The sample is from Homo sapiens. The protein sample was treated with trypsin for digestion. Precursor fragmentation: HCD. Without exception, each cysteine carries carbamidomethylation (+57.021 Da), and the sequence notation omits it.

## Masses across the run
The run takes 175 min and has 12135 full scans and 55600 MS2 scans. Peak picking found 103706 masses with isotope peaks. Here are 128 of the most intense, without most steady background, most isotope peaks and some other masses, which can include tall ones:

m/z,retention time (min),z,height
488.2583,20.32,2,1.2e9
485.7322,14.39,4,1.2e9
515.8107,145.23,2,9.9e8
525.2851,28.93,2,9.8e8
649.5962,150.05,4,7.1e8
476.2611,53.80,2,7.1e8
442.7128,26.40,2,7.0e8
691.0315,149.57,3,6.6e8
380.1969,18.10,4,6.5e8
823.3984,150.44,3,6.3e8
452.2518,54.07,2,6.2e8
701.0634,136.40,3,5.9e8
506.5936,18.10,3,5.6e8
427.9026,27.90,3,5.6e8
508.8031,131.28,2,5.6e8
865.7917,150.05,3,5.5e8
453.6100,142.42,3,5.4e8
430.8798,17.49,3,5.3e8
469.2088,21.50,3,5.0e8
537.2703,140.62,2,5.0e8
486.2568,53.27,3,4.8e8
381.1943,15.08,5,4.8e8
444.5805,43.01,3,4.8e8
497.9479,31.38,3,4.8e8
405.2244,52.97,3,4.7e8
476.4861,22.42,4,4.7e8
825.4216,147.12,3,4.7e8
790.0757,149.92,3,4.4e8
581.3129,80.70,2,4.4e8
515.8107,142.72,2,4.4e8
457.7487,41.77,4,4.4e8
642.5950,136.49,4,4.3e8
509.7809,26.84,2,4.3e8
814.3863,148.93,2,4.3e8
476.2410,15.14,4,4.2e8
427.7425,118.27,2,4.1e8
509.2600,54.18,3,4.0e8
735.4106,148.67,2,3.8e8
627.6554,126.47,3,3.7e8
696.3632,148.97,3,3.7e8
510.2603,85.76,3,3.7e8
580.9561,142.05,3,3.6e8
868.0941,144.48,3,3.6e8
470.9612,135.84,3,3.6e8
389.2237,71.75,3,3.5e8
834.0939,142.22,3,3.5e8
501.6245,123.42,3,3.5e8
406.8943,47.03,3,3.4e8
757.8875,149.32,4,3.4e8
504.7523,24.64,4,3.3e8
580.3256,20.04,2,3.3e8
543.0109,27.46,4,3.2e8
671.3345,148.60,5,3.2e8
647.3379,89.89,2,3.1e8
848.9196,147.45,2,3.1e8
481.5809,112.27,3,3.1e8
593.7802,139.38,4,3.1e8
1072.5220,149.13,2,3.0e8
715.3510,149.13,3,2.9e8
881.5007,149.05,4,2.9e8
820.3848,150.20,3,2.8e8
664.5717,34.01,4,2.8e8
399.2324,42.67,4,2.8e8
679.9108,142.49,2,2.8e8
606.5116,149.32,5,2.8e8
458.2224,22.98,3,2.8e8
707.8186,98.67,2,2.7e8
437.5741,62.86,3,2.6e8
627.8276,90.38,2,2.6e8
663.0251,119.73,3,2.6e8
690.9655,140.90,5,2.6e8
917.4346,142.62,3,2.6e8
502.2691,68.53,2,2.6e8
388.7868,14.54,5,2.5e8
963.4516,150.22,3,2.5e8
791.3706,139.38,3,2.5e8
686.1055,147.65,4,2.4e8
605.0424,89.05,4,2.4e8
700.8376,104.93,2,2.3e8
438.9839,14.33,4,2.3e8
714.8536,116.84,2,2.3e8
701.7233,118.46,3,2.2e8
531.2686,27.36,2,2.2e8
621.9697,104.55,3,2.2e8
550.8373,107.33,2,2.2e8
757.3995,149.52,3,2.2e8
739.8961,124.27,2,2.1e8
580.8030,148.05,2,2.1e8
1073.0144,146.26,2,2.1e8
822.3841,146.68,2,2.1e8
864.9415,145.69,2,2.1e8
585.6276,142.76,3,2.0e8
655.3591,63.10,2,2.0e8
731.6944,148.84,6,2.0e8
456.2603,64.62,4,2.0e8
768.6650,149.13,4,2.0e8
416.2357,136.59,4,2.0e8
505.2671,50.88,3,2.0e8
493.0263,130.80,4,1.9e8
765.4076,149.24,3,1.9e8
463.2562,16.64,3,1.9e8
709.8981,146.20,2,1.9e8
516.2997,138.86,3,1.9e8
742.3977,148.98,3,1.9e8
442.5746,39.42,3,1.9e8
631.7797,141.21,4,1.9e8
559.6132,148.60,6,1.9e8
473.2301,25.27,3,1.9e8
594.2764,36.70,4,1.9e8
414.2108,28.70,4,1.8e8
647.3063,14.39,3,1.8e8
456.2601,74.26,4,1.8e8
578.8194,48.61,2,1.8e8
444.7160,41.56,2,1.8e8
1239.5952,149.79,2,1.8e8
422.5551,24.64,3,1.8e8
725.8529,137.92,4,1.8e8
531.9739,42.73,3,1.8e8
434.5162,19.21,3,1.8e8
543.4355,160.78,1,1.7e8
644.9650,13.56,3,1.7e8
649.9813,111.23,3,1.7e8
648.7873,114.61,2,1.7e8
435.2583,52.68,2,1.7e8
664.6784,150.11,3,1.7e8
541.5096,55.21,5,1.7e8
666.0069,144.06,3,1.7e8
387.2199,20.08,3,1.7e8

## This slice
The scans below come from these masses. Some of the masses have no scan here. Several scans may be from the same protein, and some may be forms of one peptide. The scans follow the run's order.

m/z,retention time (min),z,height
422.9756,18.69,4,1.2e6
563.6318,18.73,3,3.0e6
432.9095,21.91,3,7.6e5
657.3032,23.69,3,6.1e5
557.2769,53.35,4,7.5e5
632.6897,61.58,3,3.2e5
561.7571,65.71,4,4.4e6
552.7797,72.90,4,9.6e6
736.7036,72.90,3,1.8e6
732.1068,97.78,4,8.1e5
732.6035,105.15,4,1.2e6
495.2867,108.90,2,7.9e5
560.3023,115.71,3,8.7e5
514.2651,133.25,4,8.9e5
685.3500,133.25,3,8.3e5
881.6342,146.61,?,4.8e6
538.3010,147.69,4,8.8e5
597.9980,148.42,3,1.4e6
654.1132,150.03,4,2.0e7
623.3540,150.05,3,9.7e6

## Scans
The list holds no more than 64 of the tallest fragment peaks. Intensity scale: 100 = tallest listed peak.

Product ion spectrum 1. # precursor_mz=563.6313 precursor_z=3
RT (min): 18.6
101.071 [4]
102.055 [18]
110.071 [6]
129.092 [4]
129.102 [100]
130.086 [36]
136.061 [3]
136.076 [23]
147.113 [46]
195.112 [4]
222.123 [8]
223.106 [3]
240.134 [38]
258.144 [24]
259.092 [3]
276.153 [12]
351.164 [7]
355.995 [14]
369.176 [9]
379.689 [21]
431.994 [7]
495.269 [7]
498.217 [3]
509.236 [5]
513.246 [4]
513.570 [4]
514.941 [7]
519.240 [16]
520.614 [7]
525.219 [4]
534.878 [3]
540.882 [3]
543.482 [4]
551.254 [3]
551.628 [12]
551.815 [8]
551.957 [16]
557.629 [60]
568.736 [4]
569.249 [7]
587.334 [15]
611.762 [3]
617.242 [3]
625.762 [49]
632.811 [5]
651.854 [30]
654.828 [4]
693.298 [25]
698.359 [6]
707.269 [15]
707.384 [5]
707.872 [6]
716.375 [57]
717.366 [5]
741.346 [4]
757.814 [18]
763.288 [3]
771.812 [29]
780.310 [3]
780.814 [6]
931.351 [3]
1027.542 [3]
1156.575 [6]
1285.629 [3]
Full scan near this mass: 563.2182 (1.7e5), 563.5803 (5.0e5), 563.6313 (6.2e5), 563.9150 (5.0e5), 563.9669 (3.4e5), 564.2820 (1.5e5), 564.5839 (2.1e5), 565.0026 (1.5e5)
First choice: EKEEAIQRQSTLEK (almost certain, 99%)
Protein: Formin-like protein 2 (FMNL2, Q96PY5)
What each peak is:
| m/z | ion |
|---|---|
| 147.113 | y1 |
| 276.153 | y2 |
| 495.269 | y8²⁺ |
| 551.815 | y9²⁺ |
| 587.334 | y10²⁺ |
| 651.854 | y11²⁺ |
| 716.375 | y12²⁺ |
| 520.614 | y13³⁺ |
| 258.144 | b2 |
| 129.102 | y1-H2O |
| 130.086 | y1-NH3 |
| 240.134 | b2-H2O |
| 369.176 | b3-H2O |
| 498.217 | b4-H2O |
| 569.249 | b5-H2O |
| 698.359 | b12-H2O²⁺ |
| 102.055 | a1 |
| 557.629 | precursor-H2O³⁺ |
| 259.092 | internal-EE |
| 101.071 | Q immonium |

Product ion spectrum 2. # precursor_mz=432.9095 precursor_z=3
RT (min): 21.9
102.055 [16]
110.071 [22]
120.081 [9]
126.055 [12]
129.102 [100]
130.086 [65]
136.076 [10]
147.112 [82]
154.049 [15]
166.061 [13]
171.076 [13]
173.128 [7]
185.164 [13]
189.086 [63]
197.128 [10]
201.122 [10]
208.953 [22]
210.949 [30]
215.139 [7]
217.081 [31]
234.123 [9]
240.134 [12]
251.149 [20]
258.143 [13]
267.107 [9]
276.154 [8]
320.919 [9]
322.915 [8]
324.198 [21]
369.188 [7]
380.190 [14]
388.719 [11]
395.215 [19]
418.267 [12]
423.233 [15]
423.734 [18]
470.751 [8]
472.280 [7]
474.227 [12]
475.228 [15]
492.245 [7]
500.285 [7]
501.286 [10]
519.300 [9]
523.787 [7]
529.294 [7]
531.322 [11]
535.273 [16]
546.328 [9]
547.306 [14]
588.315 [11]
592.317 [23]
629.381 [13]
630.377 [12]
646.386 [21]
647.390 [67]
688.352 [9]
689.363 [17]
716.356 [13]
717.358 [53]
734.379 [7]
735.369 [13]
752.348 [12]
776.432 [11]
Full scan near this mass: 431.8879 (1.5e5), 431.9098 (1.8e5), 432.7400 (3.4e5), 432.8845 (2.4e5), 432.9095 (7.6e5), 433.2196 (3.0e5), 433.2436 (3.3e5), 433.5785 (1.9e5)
First choice: IHELEKQ(deam)GTIK (almost certain, 98%)
Protein: Formin-like protein 2 (FMNL2, Q96PY5)
What each peak is:
| m/z | ion |
|---|---|
| 147.112 | y1 |
| 418.267 | y4 |
| 547.306 | y5 |
| 523.787 | y9²⁺ |
| 592.317 | y10²⁺ |
| 395.215 | y10³⁺ |
| 251.149 | b2 |
| 380.190 | b3 |
| 129.102 | y1-H2O |
| 130.086 | y1-NH3 |
| 201.122 | y4-NH3²⁺ |
| 529.294 | y5-H2O |
| 102.055 | E immonium |
| 110.071 | H immonium |

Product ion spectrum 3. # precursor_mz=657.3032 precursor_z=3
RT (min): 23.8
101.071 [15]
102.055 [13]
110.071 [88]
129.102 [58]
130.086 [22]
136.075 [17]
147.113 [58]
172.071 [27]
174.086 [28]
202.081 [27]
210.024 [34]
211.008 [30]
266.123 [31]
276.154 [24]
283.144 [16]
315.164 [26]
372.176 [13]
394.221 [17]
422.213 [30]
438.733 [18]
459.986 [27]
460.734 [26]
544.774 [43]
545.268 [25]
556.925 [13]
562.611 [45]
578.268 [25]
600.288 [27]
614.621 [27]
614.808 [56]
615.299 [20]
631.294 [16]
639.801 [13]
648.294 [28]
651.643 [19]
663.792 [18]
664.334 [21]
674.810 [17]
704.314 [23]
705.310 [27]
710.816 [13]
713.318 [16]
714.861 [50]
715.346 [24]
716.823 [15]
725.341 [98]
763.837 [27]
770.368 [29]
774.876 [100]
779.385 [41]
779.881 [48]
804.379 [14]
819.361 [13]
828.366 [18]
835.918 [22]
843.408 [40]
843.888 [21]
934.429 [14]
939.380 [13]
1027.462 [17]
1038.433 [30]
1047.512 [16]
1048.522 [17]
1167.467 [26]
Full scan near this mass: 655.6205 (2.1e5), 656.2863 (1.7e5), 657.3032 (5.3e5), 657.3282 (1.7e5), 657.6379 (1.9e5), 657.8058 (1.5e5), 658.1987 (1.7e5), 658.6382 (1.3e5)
First choice: NSLETVGT(ph)PDSGRGRSEK (highly likely, 95%)
Protein: Synaptotagmin-7 (SYT7, O43581)
What each peak is:
| m/z | ion |
|---|---|
| 147.113 | y1 |
| 276.154 | y2 |
| 438.733 | y8²⁺ |
| 544.774 | y10²⁺ |
| 663.792 | y12²⁺ |
| 713.318 | y13²⁺ |
| 763.837 | y14²⁺ |
| 828.366 | y15²⁺ |
| 202.081 | b2 |
| 315.164 | b3 |
| 129.102 | y1-H2O |
| 130.086 | y1-NH3 |
| 614.808 | y12-H3PO4²⁺ |
| 664.334 | y13-H3PO4²⁺ |
| 704.314 | y13-H2O²⁺ |
| 714.861 | y14-H3PO4²⁺ |
| 779.385 | y15-H3PO4²⁺ |
| 819.361 | y15-H2O²⁺ |
| 835.918 | y16-H3PO4²⁺ |
| 174.086 | a2 |
| 102.055 | E immonium |
| 779.881 | y15-H3PO4²⁺ iso1 |

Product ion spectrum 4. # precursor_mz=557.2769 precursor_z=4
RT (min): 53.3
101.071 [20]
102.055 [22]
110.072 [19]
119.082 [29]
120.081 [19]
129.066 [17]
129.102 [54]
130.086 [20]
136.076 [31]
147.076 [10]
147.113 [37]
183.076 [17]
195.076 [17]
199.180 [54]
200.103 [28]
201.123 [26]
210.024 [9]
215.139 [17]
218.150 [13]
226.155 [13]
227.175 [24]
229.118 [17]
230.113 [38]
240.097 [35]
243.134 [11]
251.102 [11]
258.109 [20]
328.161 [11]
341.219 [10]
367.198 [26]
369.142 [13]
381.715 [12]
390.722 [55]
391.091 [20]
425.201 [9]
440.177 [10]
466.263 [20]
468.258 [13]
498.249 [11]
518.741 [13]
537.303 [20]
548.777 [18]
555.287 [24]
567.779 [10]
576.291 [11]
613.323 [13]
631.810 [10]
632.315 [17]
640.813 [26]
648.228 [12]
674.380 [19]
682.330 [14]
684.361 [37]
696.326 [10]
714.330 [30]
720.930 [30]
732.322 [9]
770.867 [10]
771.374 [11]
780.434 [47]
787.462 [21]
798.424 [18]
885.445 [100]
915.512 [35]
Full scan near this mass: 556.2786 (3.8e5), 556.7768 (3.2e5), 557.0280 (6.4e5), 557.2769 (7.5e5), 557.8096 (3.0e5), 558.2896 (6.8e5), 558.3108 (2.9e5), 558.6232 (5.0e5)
First choice: LLEQEALM(ox)EQQDPKSPSHK isolated at M+2 (highly likely, 90%) / LLEQ(deam)EALM(ox)EQQDPKSPSHK isolated at M+1 (less likely, 5%)
Protein: Formin-like protein 2 (FMNL2, Q96PY5)
What each peak is for the leading candidate:
| m/z | ion |
|---|---|
| 147.113 | y1 |
| 468.258 | y4 |
| 555.287 | y5 |
| 780.434 | y7 |
| 390.722 | y7²⁺ |
| 576.291 | y10²⁺ |
| 640.813 | y11²⁺ |
| 714.330 | y12²⁺ |
| 770.867 | y13²⁺ |
| 227.175 | b2 |
| 613.323 | b5 |
| 684.361 | b6 |
| 129.102 | y1-H2O |
| 130.086 | y1-NH3 |
| 381.715 | y7-H2O²⁺ |
| 567.779 | y10-NH3²⁺ |
| 631.810 | y11-H2O²⁺ |
| 682.330 | y12-CH4SO²⁺ |
| 466.263 | b4-H2O |
| 199.180 | a2 |
| 101.071 | Q immonium |
| 102.055 | E immonium |
| 110.072 | H immonium |
| 632.315 | y11-H2O²⁺ iso1 |
| 771.374 | y13²⁺ iso1 |

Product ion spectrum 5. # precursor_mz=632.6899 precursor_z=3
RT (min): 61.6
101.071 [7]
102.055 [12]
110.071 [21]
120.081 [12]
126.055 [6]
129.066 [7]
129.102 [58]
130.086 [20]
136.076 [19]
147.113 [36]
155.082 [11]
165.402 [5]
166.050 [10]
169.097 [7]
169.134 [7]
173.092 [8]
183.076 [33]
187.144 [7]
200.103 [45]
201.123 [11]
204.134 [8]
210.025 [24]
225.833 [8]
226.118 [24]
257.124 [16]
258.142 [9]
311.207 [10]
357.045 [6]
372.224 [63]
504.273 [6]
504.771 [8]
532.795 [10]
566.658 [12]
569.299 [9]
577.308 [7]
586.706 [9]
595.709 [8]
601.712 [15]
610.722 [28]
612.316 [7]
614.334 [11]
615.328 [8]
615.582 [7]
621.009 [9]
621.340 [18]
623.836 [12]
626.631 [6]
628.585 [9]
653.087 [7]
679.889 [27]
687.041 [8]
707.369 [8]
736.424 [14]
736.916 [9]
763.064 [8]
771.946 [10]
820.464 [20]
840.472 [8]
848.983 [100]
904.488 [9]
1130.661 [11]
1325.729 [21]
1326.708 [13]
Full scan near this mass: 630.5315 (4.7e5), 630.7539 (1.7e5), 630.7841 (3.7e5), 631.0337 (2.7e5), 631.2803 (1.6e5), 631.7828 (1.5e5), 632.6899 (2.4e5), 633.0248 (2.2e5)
First choice: AQGPAIDLSSSKQKIPQK (highly likely, 90%)
Protein: Formin-like protein 2 (FMNL2, Q96PY5)
What each peak is:
| m/z | ion |
|---|---|
| 147.113 | y1 |
| 372.224 | y3 |
| 1130.661 | y10 |
| 679.889 | y12²⁺ |
| 736.424 | y13²⁺ |
| 771.946 | y14²⁺ |
| 820.464 | y15²⁺ |
| 848.983 | y16²⁺ |
| 200.103 | b2 |
| 257.124 | b3 |
| 129.102 | y1-H2O |
| 130.086 | y1-NH3 |
| 258.142 | y2-NH3 |
| 840.472 | y16-NH3²⁺ |
| 183.076 | b2-NH3 |
| 569.299 | b12-H2O²⁺ |
| 155.082 | internal-GP |
| 169.097 | internal-PA |
| 201.123 | internal-LS |
| 226.118 | internal-PQ |
| 101.071 | Q immonium |

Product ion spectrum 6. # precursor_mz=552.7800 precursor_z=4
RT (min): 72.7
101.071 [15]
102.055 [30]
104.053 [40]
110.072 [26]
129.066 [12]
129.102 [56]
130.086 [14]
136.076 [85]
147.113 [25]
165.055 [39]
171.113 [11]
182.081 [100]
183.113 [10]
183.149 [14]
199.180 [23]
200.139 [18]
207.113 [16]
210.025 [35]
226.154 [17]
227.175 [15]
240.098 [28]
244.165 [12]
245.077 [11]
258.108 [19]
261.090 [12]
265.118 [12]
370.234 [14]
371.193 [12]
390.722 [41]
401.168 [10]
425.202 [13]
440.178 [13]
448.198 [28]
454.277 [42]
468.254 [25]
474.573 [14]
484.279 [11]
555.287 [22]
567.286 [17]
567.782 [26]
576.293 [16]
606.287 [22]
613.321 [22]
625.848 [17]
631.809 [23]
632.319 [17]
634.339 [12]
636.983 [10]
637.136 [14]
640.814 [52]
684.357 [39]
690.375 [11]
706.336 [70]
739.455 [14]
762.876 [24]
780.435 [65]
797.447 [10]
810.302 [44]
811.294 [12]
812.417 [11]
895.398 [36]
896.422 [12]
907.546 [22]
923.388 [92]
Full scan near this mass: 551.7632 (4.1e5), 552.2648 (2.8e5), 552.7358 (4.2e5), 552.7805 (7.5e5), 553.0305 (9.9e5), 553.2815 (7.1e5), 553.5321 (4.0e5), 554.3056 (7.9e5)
First choice: LLEQEALMEQQDPKSPSHK (almost certain, 99%)
Protein: Formin-like protein 2 (FMNL2, Q96PY5)
What each peak is:
| m/z | ion |
|---|---|
| 147.113 | y1 |
| 468.254 | y4 |
| 555.287 | y5 |
| 780.435 | y7 |
| 390.722 | y7²⁺ |
| 576.293 | y10²⁺ |
| 640.814 | y11²⁺ |
| 706.336 | y12²⁺ |
| 762.876 | y13²⁺ |
| 227.175 | b2 |
| 484.279 | b4 |
| 613.321 | b5 |
| 684.357 | b6 |
| 797.447 | b7 |
| 129.102 | y1-H2O |
| 130.086 | y1-NH3 |
| 567.286 | y10-H2O²⁺ |
| 567.782 | y10-NH3²⁺ |
| 631.809 | y11-H2O²⁺ |
| 199.180 | a2 |
| 371.193 | internal-LEQ |
| 101.071 | Q immonium |
| 102.055 | E immonium |
| 104.053 | M immonium |
| 110.072 | H immonium |

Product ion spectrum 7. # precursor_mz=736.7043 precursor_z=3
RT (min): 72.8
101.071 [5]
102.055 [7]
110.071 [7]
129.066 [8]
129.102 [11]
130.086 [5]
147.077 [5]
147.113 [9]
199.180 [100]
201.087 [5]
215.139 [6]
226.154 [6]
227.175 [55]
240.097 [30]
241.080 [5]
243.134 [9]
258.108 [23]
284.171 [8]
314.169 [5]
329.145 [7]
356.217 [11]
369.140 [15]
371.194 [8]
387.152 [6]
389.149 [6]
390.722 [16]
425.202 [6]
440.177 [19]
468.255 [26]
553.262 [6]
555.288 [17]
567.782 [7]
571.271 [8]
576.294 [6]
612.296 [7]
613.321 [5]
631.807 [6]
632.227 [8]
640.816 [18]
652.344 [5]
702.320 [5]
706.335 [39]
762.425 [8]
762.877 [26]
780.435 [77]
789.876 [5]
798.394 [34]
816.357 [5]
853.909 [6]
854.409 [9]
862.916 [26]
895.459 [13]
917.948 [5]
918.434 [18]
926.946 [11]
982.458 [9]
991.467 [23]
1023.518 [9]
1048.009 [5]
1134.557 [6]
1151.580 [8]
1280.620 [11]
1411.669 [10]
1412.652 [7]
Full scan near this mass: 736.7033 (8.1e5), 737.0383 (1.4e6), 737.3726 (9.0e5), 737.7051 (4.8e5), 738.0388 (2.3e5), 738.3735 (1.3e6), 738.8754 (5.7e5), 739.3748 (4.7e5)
The same neutral mass as scan 6, at another charge and at about the same time. Recurring here: that scan's y4, y5, y7, y7²⁺, y10²⁺, y11²⁺, y12²⁺ and y13²⁺.
First choice: LLEQEALMEQQDPKSPSHK (almost certain, 99%)
Protein: Formin-like protein 2 (FMNL2, Q96PY5)
What each peak is:
| m/z | ion |
|---|---|
| 147.113 | y1 |
| 284.171 | y2 |
| 468.255 | y4 |
| 555.288 | y5 |
| 780.435 | y7 |
| 390.722 | y7²⁺ |
| 895.459 | y8 |
| 1023.518 | y9 |
| 1151.580 | y10 |
| 576.294 | y10²⁺ |
| 1280.620 | y11 |
| 640.816 | y11²⁺ |
| 1411.669 | y12 |
| 706.335 | y12²⁺ |
| 762.877 | y13²⁺ |
| 798.394 | y14²⁺ |
| 862.916 | y15²⁺ |
| 926.946 | y16²⁺ |
| 991.467 | y17²⁺ |
| 1048.009 | y18²⁺ |
| 227.175 | b2 |
| 356.217 | b3 |
| 613.321 | b5 |
| 129.102 | y1-H2O |
| 130.086 | y1-NH3 |
| 762.425 | y7-H2O |
| 1134.557 | y10-NH3 |
| 567.782 | y10-NH3²⁺ |
| 631.807 | y11-H2O²⁺ |
| 789.876 | y14-NH3²⁺ |
| 853.909 | y15-H2O²⁺ |
| 854.409 | y15-NH3²⁺ |
| 917.948 | y16-H2O²⁺ |
| 918.434 | y16-NH3²⁺ |
| 982.458 | y17-H2O²⁺ |
| 199.180 | a2 |
| 201.087 | internal-EA |
| 215.139 | internal-LE-CO |
| 226.154 | internal-PK |
| 240.097 | internal-EQ-H2O |
| 243.134 | internal-LE |
| 258.108 | internal-EQ |
| 314.169 | internal-EAL |
| 329.145 | internal-QEA |
| 369.140 | internal-EQE-H2O |
| 371.194 | internal-LEQ |
| 387.152 | internal-EQE |
| 389.149 | internal-MEQ |
| 101.071 | Q immonium |
| 102.055 | E immonium |
| 110.071 | H immonium |

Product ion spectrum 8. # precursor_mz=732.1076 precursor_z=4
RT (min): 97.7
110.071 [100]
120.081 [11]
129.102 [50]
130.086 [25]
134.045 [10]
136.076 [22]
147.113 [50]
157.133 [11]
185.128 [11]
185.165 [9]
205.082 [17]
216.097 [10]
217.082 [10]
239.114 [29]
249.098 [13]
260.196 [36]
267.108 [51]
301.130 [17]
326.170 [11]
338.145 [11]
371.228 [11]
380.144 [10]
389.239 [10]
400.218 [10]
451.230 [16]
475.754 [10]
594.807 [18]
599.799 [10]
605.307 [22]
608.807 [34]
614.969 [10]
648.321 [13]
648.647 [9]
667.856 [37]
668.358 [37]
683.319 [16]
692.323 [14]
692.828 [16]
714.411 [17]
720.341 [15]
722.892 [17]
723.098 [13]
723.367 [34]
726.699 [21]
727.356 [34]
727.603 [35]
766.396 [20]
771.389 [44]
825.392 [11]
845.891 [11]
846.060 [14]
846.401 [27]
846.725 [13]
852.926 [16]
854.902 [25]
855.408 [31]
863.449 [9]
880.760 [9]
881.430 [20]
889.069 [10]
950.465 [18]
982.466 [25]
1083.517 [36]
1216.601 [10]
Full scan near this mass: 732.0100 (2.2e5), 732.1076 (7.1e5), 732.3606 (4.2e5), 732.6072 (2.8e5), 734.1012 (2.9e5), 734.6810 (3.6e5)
First choice: HEALKENGVTHPIDYHTTDYVDEIK isolated at M+1 (almost certain, 99%)
Protein: Synaptic vesicle membrane protein VAT-1 homolog (VAT1, Q99536)
What each peak is:
| m/z | ion |
|---|---|
| 147.113 | y1 |
| 260.196 | y2 |
| 389.239 | y3 |
| 766.396 | y6 |
| 881.430 | y7 |
| 982.466 | y8 |
| 1083.517 | y9 |
| 692.323 | y11²⁺ |
| 854.902 | y14²⁺ |
| 825.392 | y21³⁺ |
| 267.108 | b2 |
| 338.145 | b3 |
| 451.230 | b4 |
| 1216.601 | b11 |
| 608.807 | b11²⁺ |
| 771.389 | b14²⁺ |
| 852.926 | b15²⁺ |
| 648.321 | b17³⁺ |
| 720.341 | b19³⁺ |
| 846.060 | b22³⁺ |
| 889.069 | b23³⁺ |
| 129.102 | y1-H2O |
| 130.086 | y1-NH3 |
| 371.228 | y3-H2O |
| 683.319 | y11-H2O²⁺ |
| 845.891 | y14-H2O²⁺ |
| 846.401 | y14-NH3²⁺ |
| 249.098 | b2-H2O |
| 599.799 | b11-H2O²⁺ |
| 239.114 | a2 |
| 727.356 | precursor-H2O⁴⁺ |
| 727.603 | precursor-NH3⁴⁺ |
| 157.133 | internal-AL-CO |
| 185.128 | internal-AL |
| 217.082 | internal-TD |
| 301.130 | internal-YH |
| 326.170 | internal-PID |
| 380.144 | internal-TDY |
| 110.071 | H immonium |
| 136.076 | Y immonium |
| 692.828 | y11²⁺ iso1 |
| 855.408 | y14²⁺ iso1 |

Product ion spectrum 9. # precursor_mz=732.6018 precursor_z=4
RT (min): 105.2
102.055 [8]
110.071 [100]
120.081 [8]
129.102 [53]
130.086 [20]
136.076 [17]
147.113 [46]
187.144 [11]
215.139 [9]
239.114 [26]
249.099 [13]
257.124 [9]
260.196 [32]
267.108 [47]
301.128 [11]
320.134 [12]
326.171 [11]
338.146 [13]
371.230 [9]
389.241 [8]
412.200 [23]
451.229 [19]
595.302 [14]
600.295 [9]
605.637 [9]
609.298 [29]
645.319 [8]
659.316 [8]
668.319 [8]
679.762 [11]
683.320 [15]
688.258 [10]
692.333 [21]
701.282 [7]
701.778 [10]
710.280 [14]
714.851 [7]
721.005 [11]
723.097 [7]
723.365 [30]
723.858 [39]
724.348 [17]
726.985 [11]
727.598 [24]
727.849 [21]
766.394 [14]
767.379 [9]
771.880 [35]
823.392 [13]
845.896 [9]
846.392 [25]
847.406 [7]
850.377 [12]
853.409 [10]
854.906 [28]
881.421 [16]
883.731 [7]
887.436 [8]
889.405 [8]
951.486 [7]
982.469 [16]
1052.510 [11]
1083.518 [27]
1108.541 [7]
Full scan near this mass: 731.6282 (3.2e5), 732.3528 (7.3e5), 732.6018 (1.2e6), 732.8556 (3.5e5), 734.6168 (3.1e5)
First choice: HEALKEN(deam)GVTHPIDYHTTDYVDEIK isolated at M+2 (highly likely, 90%)
Protein: Synaptic vesicle membrane protein VAT-1 homolog (VAT1, Q99536)
What each peak is:
| m/z | ion |
|---|---|
| 147.113 | y1 |
| 260.196 | y2 |
| 389.241 | y3 |
| 766.394 | y6 |
| 881.421 | y7 |
| 982.469 | y8 |
| 1083.518 | y9 |
| 854.906 | y14²⁺ |
| 267.108 | b2 |
| 338.146 | b3 |
| 451.229 | b4 |
| 823.392 | b7 |
| 412.200 | b7²⁺ |
| 609.298 | b11²⁺ |
| 771.880 | b14²⁺ |
| 853.409 | b15²⁺ |
| 846.392 | b22³⁺ |
| 889.405 | b23³⁺ |
| 129.102 | y1-H2O |
| 130.086 | y1-NH3 |
| 371.230 | y3-H2O |
| 683.320 | y11-H2O²⁺ |
| 845.896 | y14-H2O²⁺ |
| 249.099 | b2-H2O |
| 320.134 | b3-H2O |
| 600.295 | b11-H2O²⁺ |
| 239.114 | a2 |
| 727.598 | precursor-H2O⁴⁺ |
| 727.849 | precursor-NH3⁴⁺ |
| 301.128 | internal-YH |
| 326.171 | internal-PID |
| 102.055 | E immonium |
| 110.071 | H immonium |
| 136.076 | Y immonium |

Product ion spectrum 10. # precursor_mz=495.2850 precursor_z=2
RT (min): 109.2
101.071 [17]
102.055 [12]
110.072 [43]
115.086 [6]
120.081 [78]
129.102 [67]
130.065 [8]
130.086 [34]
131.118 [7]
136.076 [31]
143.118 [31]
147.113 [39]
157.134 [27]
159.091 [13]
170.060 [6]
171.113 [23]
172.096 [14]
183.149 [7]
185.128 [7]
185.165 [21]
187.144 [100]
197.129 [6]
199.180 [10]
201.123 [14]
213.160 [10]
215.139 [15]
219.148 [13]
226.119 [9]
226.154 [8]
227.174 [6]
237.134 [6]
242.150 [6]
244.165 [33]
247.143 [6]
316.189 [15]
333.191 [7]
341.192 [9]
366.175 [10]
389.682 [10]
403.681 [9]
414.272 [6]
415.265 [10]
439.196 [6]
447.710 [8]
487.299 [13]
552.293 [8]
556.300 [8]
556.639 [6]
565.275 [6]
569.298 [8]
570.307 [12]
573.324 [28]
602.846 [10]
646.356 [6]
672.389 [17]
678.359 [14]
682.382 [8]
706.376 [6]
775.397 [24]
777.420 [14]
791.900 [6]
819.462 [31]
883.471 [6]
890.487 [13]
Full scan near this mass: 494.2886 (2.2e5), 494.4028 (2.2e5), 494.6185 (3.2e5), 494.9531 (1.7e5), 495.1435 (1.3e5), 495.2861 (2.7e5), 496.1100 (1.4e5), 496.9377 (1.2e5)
First choice: VAFVSELPK (almost certain, 99%)
Protein: Acyl-coenzyme A synthetase ACSM5, mitochondrial (ACSM5, Q6NUN0)
What each peak is:
| m/z | ion |
|---|---|
| 147.113 | y1 |
| 244.165 | y2 |
| 573.324 | y5 |
| 672.389 | y6 |
| 819.462 | y7 |
| 171.113 | b2 |
| 129.102 | y1-H2O |
| 130.086 | y1-NH3 |
| 226.154 | y2-H2O |
| 556.300 | y5-NH3 |
| 143.118 | a2 |
| 102.055 | E immonium |
| 120.081 | F immonium |

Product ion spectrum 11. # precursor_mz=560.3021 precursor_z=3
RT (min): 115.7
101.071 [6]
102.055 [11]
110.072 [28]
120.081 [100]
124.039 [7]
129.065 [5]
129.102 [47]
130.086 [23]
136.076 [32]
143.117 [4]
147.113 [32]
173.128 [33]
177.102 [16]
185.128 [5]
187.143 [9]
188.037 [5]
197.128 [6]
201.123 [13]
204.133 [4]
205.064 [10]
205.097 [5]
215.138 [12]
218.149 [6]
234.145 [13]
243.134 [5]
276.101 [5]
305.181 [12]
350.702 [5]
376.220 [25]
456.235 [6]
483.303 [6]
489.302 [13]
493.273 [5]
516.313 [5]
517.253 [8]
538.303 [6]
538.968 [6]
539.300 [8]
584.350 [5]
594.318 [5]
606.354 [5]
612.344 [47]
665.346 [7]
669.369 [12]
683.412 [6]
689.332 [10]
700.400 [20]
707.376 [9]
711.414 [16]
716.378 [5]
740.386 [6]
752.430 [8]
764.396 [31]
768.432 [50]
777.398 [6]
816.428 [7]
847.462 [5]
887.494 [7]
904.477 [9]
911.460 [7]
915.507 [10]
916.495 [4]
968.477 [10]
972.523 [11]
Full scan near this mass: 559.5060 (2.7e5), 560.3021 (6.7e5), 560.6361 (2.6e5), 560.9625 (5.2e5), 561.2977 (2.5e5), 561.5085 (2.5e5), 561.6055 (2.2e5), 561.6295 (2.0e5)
First choice: GGRVLEVGFGM(ox)AIAASK (almost certain, 99%)
Protein: Guanidinoacetate N-methyltransferase (GAMT, Q14353)
What each peak is:
| m/z | ion |
|---|---|
| 147.113 | y1 |
| 234.145 | y2 |
| 305.181 | y3 |
| 376.220 | y4 |
| 489.302 | y5 |
| 707.376 | y7 |
| 764.396 | y8 |
| 911.460 | y9 |
| 456.235 | y9²⁺ |
| 968.477 | y10 |
| 483.303 | b5 |
| 612.344 | b6 |
| 711.414 | b7 |
| 768.432 | b8 |
| 915.507 | b9 |
| 972.523 | b10 |
| 129.102 | y1-H2O |
| 130.086 | y1-NH3 |
| 700.400 | y8-CH4SO |
| 847.462 | y9-CH4SO |
| 177.102 | b4-NH3²⁺ |
| 584.350 | a6 |
| 538.968 | precursor-CH4SO³⁺ |
| 185.128 | internal-AI |
| 205.064 | internal-GM(ox) |
| 205.097 | internal-GF |
| 215.138 | internal-LE-CO |
| 243.134 | internal-LE |
| 276.101 | internal-GM(ox)A |
| 102.055 | E immonium |
| 120.081 | F immonium |
| 539.300 | precursor-CH4SO³⁺ iso1 |

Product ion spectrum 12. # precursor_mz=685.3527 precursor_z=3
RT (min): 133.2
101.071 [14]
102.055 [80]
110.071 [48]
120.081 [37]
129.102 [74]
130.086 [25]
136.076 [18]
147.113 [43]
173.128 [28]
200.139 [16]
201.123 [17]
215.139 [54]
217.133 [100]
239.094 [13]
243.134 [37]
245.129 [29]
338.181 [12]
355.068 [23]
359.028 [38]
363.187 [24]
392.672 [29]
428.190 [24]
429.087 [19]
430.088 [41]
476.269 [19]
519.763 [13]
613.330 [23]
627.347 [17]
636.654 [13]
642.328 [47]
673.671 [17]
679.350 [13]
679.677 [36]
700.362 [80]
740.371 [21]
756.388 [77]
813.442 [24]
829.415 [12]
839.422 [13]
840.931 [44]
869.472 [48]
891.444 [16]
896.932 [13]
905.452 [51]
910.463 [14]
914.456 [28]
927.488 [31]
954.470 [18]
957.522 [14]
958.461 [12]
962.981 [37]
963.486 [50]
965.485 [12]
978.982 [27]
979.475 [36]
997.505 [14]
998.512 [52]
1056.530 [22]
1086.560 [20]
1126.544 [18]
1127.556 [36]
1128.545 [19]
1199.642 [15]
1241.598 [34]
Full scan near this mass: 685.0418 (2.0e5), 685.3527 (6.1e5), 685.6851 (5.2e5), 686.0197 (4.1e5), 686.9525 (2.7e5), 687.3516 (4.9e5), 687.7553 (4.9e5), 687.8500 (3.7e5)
First choice: LERVEELEENISHLSEK (almost certain, 99%)
Protein: Formin-like protein 2 (FMNL2, Q96PY5)
What each peak is:
| m/z | ion |
|---|---|
| 147.113 | y1 |
| 363.187 | y3 |
| 476.269 | y4 |
| 613.330 | y5 |
| 700.362 | y6 |
| 813.442 | y7 |
| 927.488 | y8 |
| 1056.530 | y9 |
| 243.134 | b2 |
| 627.347 | b5 |
| 756.388 | b6 |
| 869.472 | b7 |
| 998.512 | b8 |
| 1127.556 | b9 |
| 1241.598 | b10 |
| 954.470 | b16²⁺ |
| 129.102 | y1-H2O |
| 130.086 | y1-NH3 |
| 910.463 | y8-NH3 |
| 519.763 | y9-H2O²⁺ |
| 215.139 | a2 |
| 679.350 | precursor-H2O³⁺ |
| 679.677 | precursor-NH3³⁺ |
| 173.128 | internal-IS-CO |
| 201.123 | internal-IS |
| 338.181 | internal-ISH |
| 102.055 | E immonium |
| 110.071 | H immonium |

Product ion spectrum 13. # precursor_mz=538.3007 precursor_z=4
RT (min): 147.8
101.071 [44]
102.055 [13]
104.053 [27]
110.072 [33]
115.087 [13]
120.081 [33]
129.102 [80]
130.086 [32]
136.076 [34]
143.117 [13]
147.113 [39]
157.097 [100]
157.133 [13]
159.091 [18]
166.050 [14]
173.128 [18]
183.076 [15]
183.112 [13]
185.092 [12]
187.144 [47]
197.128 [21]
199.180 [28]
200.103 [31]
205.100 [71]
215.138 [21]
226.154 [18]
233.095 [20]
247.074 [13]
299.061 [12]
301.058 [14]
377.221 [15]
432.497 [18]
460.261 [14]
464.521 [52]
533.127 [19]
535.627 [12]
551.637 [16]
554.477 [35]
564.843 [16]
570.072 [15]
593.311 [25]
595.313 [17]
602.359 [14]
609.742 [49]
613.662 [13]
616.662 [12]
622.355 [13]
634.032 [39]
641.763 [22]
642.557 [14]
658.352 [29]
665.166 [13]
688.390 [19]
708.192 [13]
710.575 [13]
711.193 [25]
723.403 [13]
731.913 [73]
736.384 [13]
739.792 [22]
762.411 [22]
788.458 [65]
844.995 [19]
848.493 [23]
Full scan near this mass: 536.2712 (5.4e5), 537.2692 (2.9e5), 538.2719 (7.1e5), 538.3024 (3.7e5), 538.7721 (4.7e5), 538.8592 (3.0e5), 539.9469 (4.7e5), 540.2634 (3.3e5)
First choice: TMQTLLSLVRQYNPKMVK (highly likely, 90%)
Protein: Hypoxanthine-guanine phosphoribosyltransferase (HPRT1, P00492)
What each peak is:
| m/z | ion |
|---|---|
| 147.113 | y1 |
| 377.221 | y3 |
| 688.390 | y11²⁺ |
| 731.913 | y12²⁺ |
| 788.458 | y13²⁺ |
| 844.995 | y14²⁺ |
| 233.095 | b2 |
| 129.102 | y1-H2O |
| 130.086 | y1-NH3 |
| 723.403 | y12-NH3²⁺ |
| 205.100 | a2 |
| 101.071 | Q immonium |
| 104.053 | M immonium |
| 136.076 | Y immonium |

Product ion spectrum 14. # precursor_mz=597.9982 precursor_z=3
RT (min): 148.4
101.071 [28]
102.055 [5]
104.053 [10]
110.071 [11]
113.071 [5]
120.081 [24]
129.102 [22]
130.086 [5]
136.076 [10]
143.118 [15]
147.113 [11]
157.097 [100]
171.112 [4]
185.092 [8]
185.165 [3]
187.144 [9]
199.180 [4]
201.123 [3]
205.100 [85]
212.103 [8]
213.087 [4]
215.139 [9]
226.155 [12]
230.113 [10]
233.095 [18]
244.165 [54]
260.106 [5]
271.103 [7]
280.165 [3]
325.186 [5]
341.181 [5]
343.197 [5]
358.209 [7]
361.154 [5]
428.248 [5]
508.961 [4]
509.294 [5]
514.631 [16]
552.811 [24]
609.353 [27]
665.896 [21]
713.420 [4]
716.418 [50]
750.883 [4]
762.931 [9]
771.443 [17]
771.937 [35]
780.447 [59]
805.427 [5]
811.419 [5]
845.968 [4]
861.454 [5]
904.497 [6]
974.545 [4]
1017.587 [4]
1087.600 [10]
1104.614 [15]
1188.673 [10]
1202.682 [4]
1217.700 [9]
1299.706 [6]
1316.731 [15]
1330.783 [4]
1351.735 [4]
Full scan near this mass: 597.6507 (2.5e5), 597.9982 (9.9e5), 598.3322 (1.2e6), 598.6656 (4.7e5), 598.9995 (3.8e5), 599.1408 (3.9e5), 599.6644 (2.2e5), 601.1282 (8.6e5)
Relative to scan 13, this peptide measures about 358.20 Da lighter. Shared peaks include that scan's b2 and y1. Shifted by that mass, divided by the ion's charge: scan 13's y11²⁺ to 509.294 (y8²⁺ here), y12²⁺ to 552.811 (y9²⁺ here), y13²⁺ to 609.353 (y10²⁺ here), y14²⁺ to 665.896 (y11²⁺ here).
First choice: TMQTLLSLVRQYNPK (almost certain, 99%)
Protein: Hypoxanthine-guanine phosphoribosyltransferase (HPRT1, P00492)
What each peak is:
| m/z | ion |
|---|---|
| 147.113 | y1 |
| 244.165 | y2 |
| 358.209 | y3 |
| 805.427 | y6 |
| 904.497 | y7 |
| 1017.587 | y8 |
| 509.294 | y8²⁺ |
| 1104.614 | y9 |
| 552.811 | y9²⁺ |
| 1217.700 | y10 |
| 609.353 | y10²⁺ |
| 1330.783 | y11 |
| 665.896 | y11²⁺ |
| 716.418 | y12²⁺ |
| 780.447 | y13²⁺ |
| 845.968 | y14²⁺ |
| 233.095 | b2 |
| 361.154 | b3 |
| 129.102 | y1-H2O |
| 130.086 | y1-NH3 |
| 226.155 | y2-H2O |
| 341.181 | y3-NH3 |
| 771.443 | y13-H2O²⁺ |
| 771.937 | y13-NH3²⁺ |
| 205.100 | a2 |
| 187.144 | internal-TL-CO |
| 201.123 | internal-LS |
| 212.103 | internal-NP |
| 215.139 | internal-TL |
| 230.113 | internal-QT |
| 260.106 | internal-MQ |
| 325.186 | internal-QTL-H2O |
| 343.197 | internal-QTL |
| 101.071 | Q immonium |
| 104.053 | M immonium |
| 136.076 | Y immonium |

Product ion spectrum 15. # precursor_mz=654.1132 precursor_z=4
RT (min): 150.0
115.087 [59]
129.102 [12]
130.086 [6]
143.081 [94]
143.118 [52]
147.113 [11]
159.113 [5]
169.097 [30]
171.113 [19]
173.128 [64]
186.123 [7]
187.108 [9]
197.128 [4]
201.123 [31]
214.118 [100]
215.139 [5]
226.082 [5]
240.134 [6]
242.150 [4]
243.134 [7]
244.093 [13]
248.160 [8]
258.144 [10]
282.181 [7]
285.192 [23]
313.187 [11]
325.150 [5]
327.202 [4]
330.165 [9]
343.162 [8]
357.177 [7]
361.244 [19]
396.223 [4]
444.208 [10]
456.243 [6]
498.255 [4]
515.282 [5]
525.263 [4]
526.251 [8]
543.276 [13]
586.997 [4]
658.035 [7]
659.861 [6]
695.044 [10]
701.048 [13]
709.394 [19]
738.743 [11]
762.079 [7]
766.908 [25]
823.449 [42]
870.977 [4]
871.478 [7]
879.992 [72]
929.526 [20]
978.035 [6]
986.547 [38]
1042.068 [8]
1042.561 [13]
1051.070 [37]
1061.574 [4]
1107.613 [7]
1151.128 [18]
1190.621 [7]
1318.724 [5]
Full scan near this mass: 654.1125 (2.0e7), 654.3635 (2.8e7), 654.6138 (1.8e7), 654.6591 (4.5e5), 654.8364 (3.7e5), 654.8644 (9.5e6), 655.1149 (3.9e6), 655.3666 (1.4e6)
First choice: AAAVSLENVLLDVKELQRGMDLTK (almost certain, 99%)
Protein: Formin-like protein 2 (FMNL2, Q96PY5)
What each peak is:
| m/z | ion |
|---|---|
| 147.113 | y1 |
| 248.160 | y2 |
| 361.244 | y3 |
| 1061.574 | y9 |
| 1190.621 | y10 |
| 1318.724 | y11 |
| 659.861 | y11²⁺ |
| 709.394 | y12²⁺ |
| 766.908 | y13²⁺ |
| 823.449 | y14²⁺ |
| 879.992 | y15²⁺ |
| 586.997 | y15³⁺ |
| 929.526 | y16²⁺ |
| 986.547 | y17²⁺ |
| 658.035 | y17³⁺ |
| 1051.070 | y18²⁺ |
| 701.048 | y18³⁺ |
| 1107.613 | y19²⁺ |
| 738.743 | y19³⁺ |
| 1151.128 | y20²⁺ |
| 143.081 | b2 |
| 214.118 | b3 |
| 313.187 | b4 |
| 129.102 | y1-H2O |
| 130.086 | y1-NH3 |
| 871.478 | y15-NH3²⁺ |
| 978.035 | y17-NH3²⁺ |
| 1042.068 | y18-H2O²⁺ |
| 1042.561 | y18-NH3²⁺ |
| 115.087 | a2 |
| 186.123 | a3 |
| 285.192 | a4 |
| 143.118 | internal-AV-CO |
| 159.113 | internal-VS-CO |
| 169.097 | internal-VS-H2O |
| 171.113 | internal-AV |
| 173.128 | internal-SL-CO |
| 187.108 | internal-VS |
| 197.128 | internal-LT-H2O |
| 201.123 | internal-SL |
| 215.139 | internal-LT |
| 226.082 | internal-EN-H2O |
| 240.134 | internal-KE-H2O |
| 242.150 | internal-LQ |
| 243.134 | internal-LE |
| 244.093 | internal-EN |
| 258.144 | internal-KE |
| 325.150 | internal-ENV-H2O |
| 327.202 | internal-NVL |
| 330.165 | internal-SLE |
| 343.162 | internal-ENV |
| 357.177 | internal-LEN |
| 444.208 | internal-SLEN |
| 456.243 | internal-LENV |

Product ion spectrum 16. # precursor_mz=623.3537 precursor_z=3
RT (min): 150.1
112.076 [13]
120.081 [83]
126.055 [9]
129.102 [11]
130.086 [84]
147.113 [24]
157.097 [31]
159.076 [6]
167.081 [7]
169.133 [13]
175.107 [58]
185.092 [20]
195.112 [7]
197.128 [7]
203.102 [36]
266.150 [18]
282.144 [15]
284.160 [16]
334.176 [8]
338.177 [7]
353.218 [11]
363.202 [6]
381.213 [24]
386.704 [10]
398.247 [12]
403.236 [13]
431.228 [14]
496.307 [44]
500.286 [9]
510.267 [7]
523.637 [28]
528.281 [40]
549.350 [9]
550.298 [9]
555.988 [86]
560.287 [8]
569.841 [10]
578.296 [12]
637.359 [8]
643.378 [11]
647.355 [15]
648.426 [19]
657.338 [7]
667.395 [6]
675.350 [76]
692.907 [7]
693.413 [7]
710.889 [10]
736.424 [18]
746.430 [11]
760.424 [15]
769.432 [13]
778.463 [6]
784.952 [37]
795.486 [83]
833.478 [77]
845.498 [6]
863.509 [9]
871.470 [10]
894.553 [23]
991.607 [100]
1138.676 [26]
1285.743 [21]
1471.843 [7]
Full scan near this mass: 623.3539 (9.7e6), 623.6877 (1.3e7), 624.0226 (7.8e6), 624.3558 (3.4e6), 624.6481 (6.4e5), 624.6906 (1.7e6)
First choice: TTPPSVFFPVFVRFVK (almost certain, 99%)
Protein: Formin-like protein 2 (FMNL2, Q96PY5)
What each peak is:
| m/z | ion |
|---|---|
| 147.113 | y1 |
| 197.128 | y3²⁺ |
| 549.350 | y4 |
| 795.486 | y6 |
| 398.247 | y6²⁺ |
| 894.553 | y7 |
| 991.607 | y8 |
| 496.307 | y8²⁺ |
| 1138.676 | y9 |
| 569.841 | y9²⁺ |
| 1285.743 | y10 |
| 643.378 | y10²⁺ |
| 692.907 | y11²⁺ |
| 1471.843 | y12 |
| 736.424 | y12²⁺ |
| 784.952 | y13²⁺ |
| 523.637 | y13³⁺ |
| 833.478 | y14²⁺ |
| 555.988 | y14³⁺ |
| 203.102 | b2 |
| 129.102 | y1-H2O |
| 130.086 | y1-NH3 |
| 778.463 | y6-NH3 |
| 185.092 | b2-H2O |
| 282.144 | b3-H2O |
| 175.107 | a2 |
| 195.112 | internal-PP |
| 266.150 | internal-PSV-H2O |
| 284.160 | internal-PSV |
| 334.176 | internal-SVF |
| 381.213 | internal-PPSV |
| 431.228 | internal-PSVF |
| 528.281 | internal-PPSVF |
| 578.296 | internal-PSVFF |
| 675.350 | internal-PPSVFF |
| 746.430 | internal-PVFVRF |
| 120.081 | F immonium |
| 693.413 | y11²⁺ iso1 |

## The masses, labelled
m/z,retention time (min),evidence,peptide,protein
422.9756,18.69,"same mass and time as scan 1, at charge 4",EKEEAIQRQSTLEK,FMNL2
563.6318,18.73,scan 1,EKEEAIQRQSTLEK,FMNL2
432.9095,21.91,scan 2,IHELEKQ(deam)GTIK,FMNL2
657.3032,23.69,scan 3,NSLETVGT(ph)PDSGRGRSEK,SYT7
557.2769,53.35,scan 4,LLEQEALM(ox)EQQDPKSPSHK isolated at M+2,FMNL2
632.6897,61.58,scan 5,AQGPAIDLSSSKQKIPQK,FMNL2
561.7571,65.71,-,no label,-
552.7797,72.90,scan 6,LLEQEALMEQQDPKSPSHK,FMNL2
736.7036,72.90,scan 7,LLEQEALMEQQDPKSPSHK,FMNL2
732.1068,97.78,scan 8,HEALKENGVTHPIDYHTTDYVDEIK isolated at M+1,VAT1
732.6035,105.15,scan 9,HEALKEN(deam)GVTHPIDYHTTDYVDEIK isolated at M+2,VAT1
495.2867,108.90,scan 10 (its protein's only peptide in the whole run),VAFVSELPK,ACSM5 (rests on one peptide)
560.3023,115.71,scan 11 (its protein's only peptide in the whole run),GGRVLEVGFGM(ox)AIAASK,GAMT (rests on one peptide)
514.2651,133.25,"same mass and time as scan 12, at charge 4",LERVEELEENISHLSEK,FMNL2
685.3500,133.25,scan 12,LERVEELEENISHLSEK,FMNL2
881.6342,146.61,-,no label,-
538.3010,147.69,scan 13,TMQTLLSLVRQYNPKMVK,HPRT1
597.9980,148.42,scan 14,TMQTLLSLVRQYNPK,HPRT1
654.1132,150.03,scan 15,AAAVSLENVLLDVKELQRGMDLTK,FMNL2
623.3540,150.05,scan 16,TTPPSVFFPVFVRFVK,FMNL2

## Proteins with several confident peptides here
- Scans 1, 2, 4, 5, 6, 7, 12, 15 and 16: 7 peptides of Formin-like protein 2 (FMNL2, Q96PY5). These scans cover residues 392-408, 457-470, 472-482, 669-686, 891-914, 964-979 and 1002-1020 of its 1086 residues.
- Scans 13 and 14: 2 peptides of Hypoxanthine-guanine phosphoribosyltransferase (HPRT1, P00492). These scans cover residues 142-159 of its 218 residues.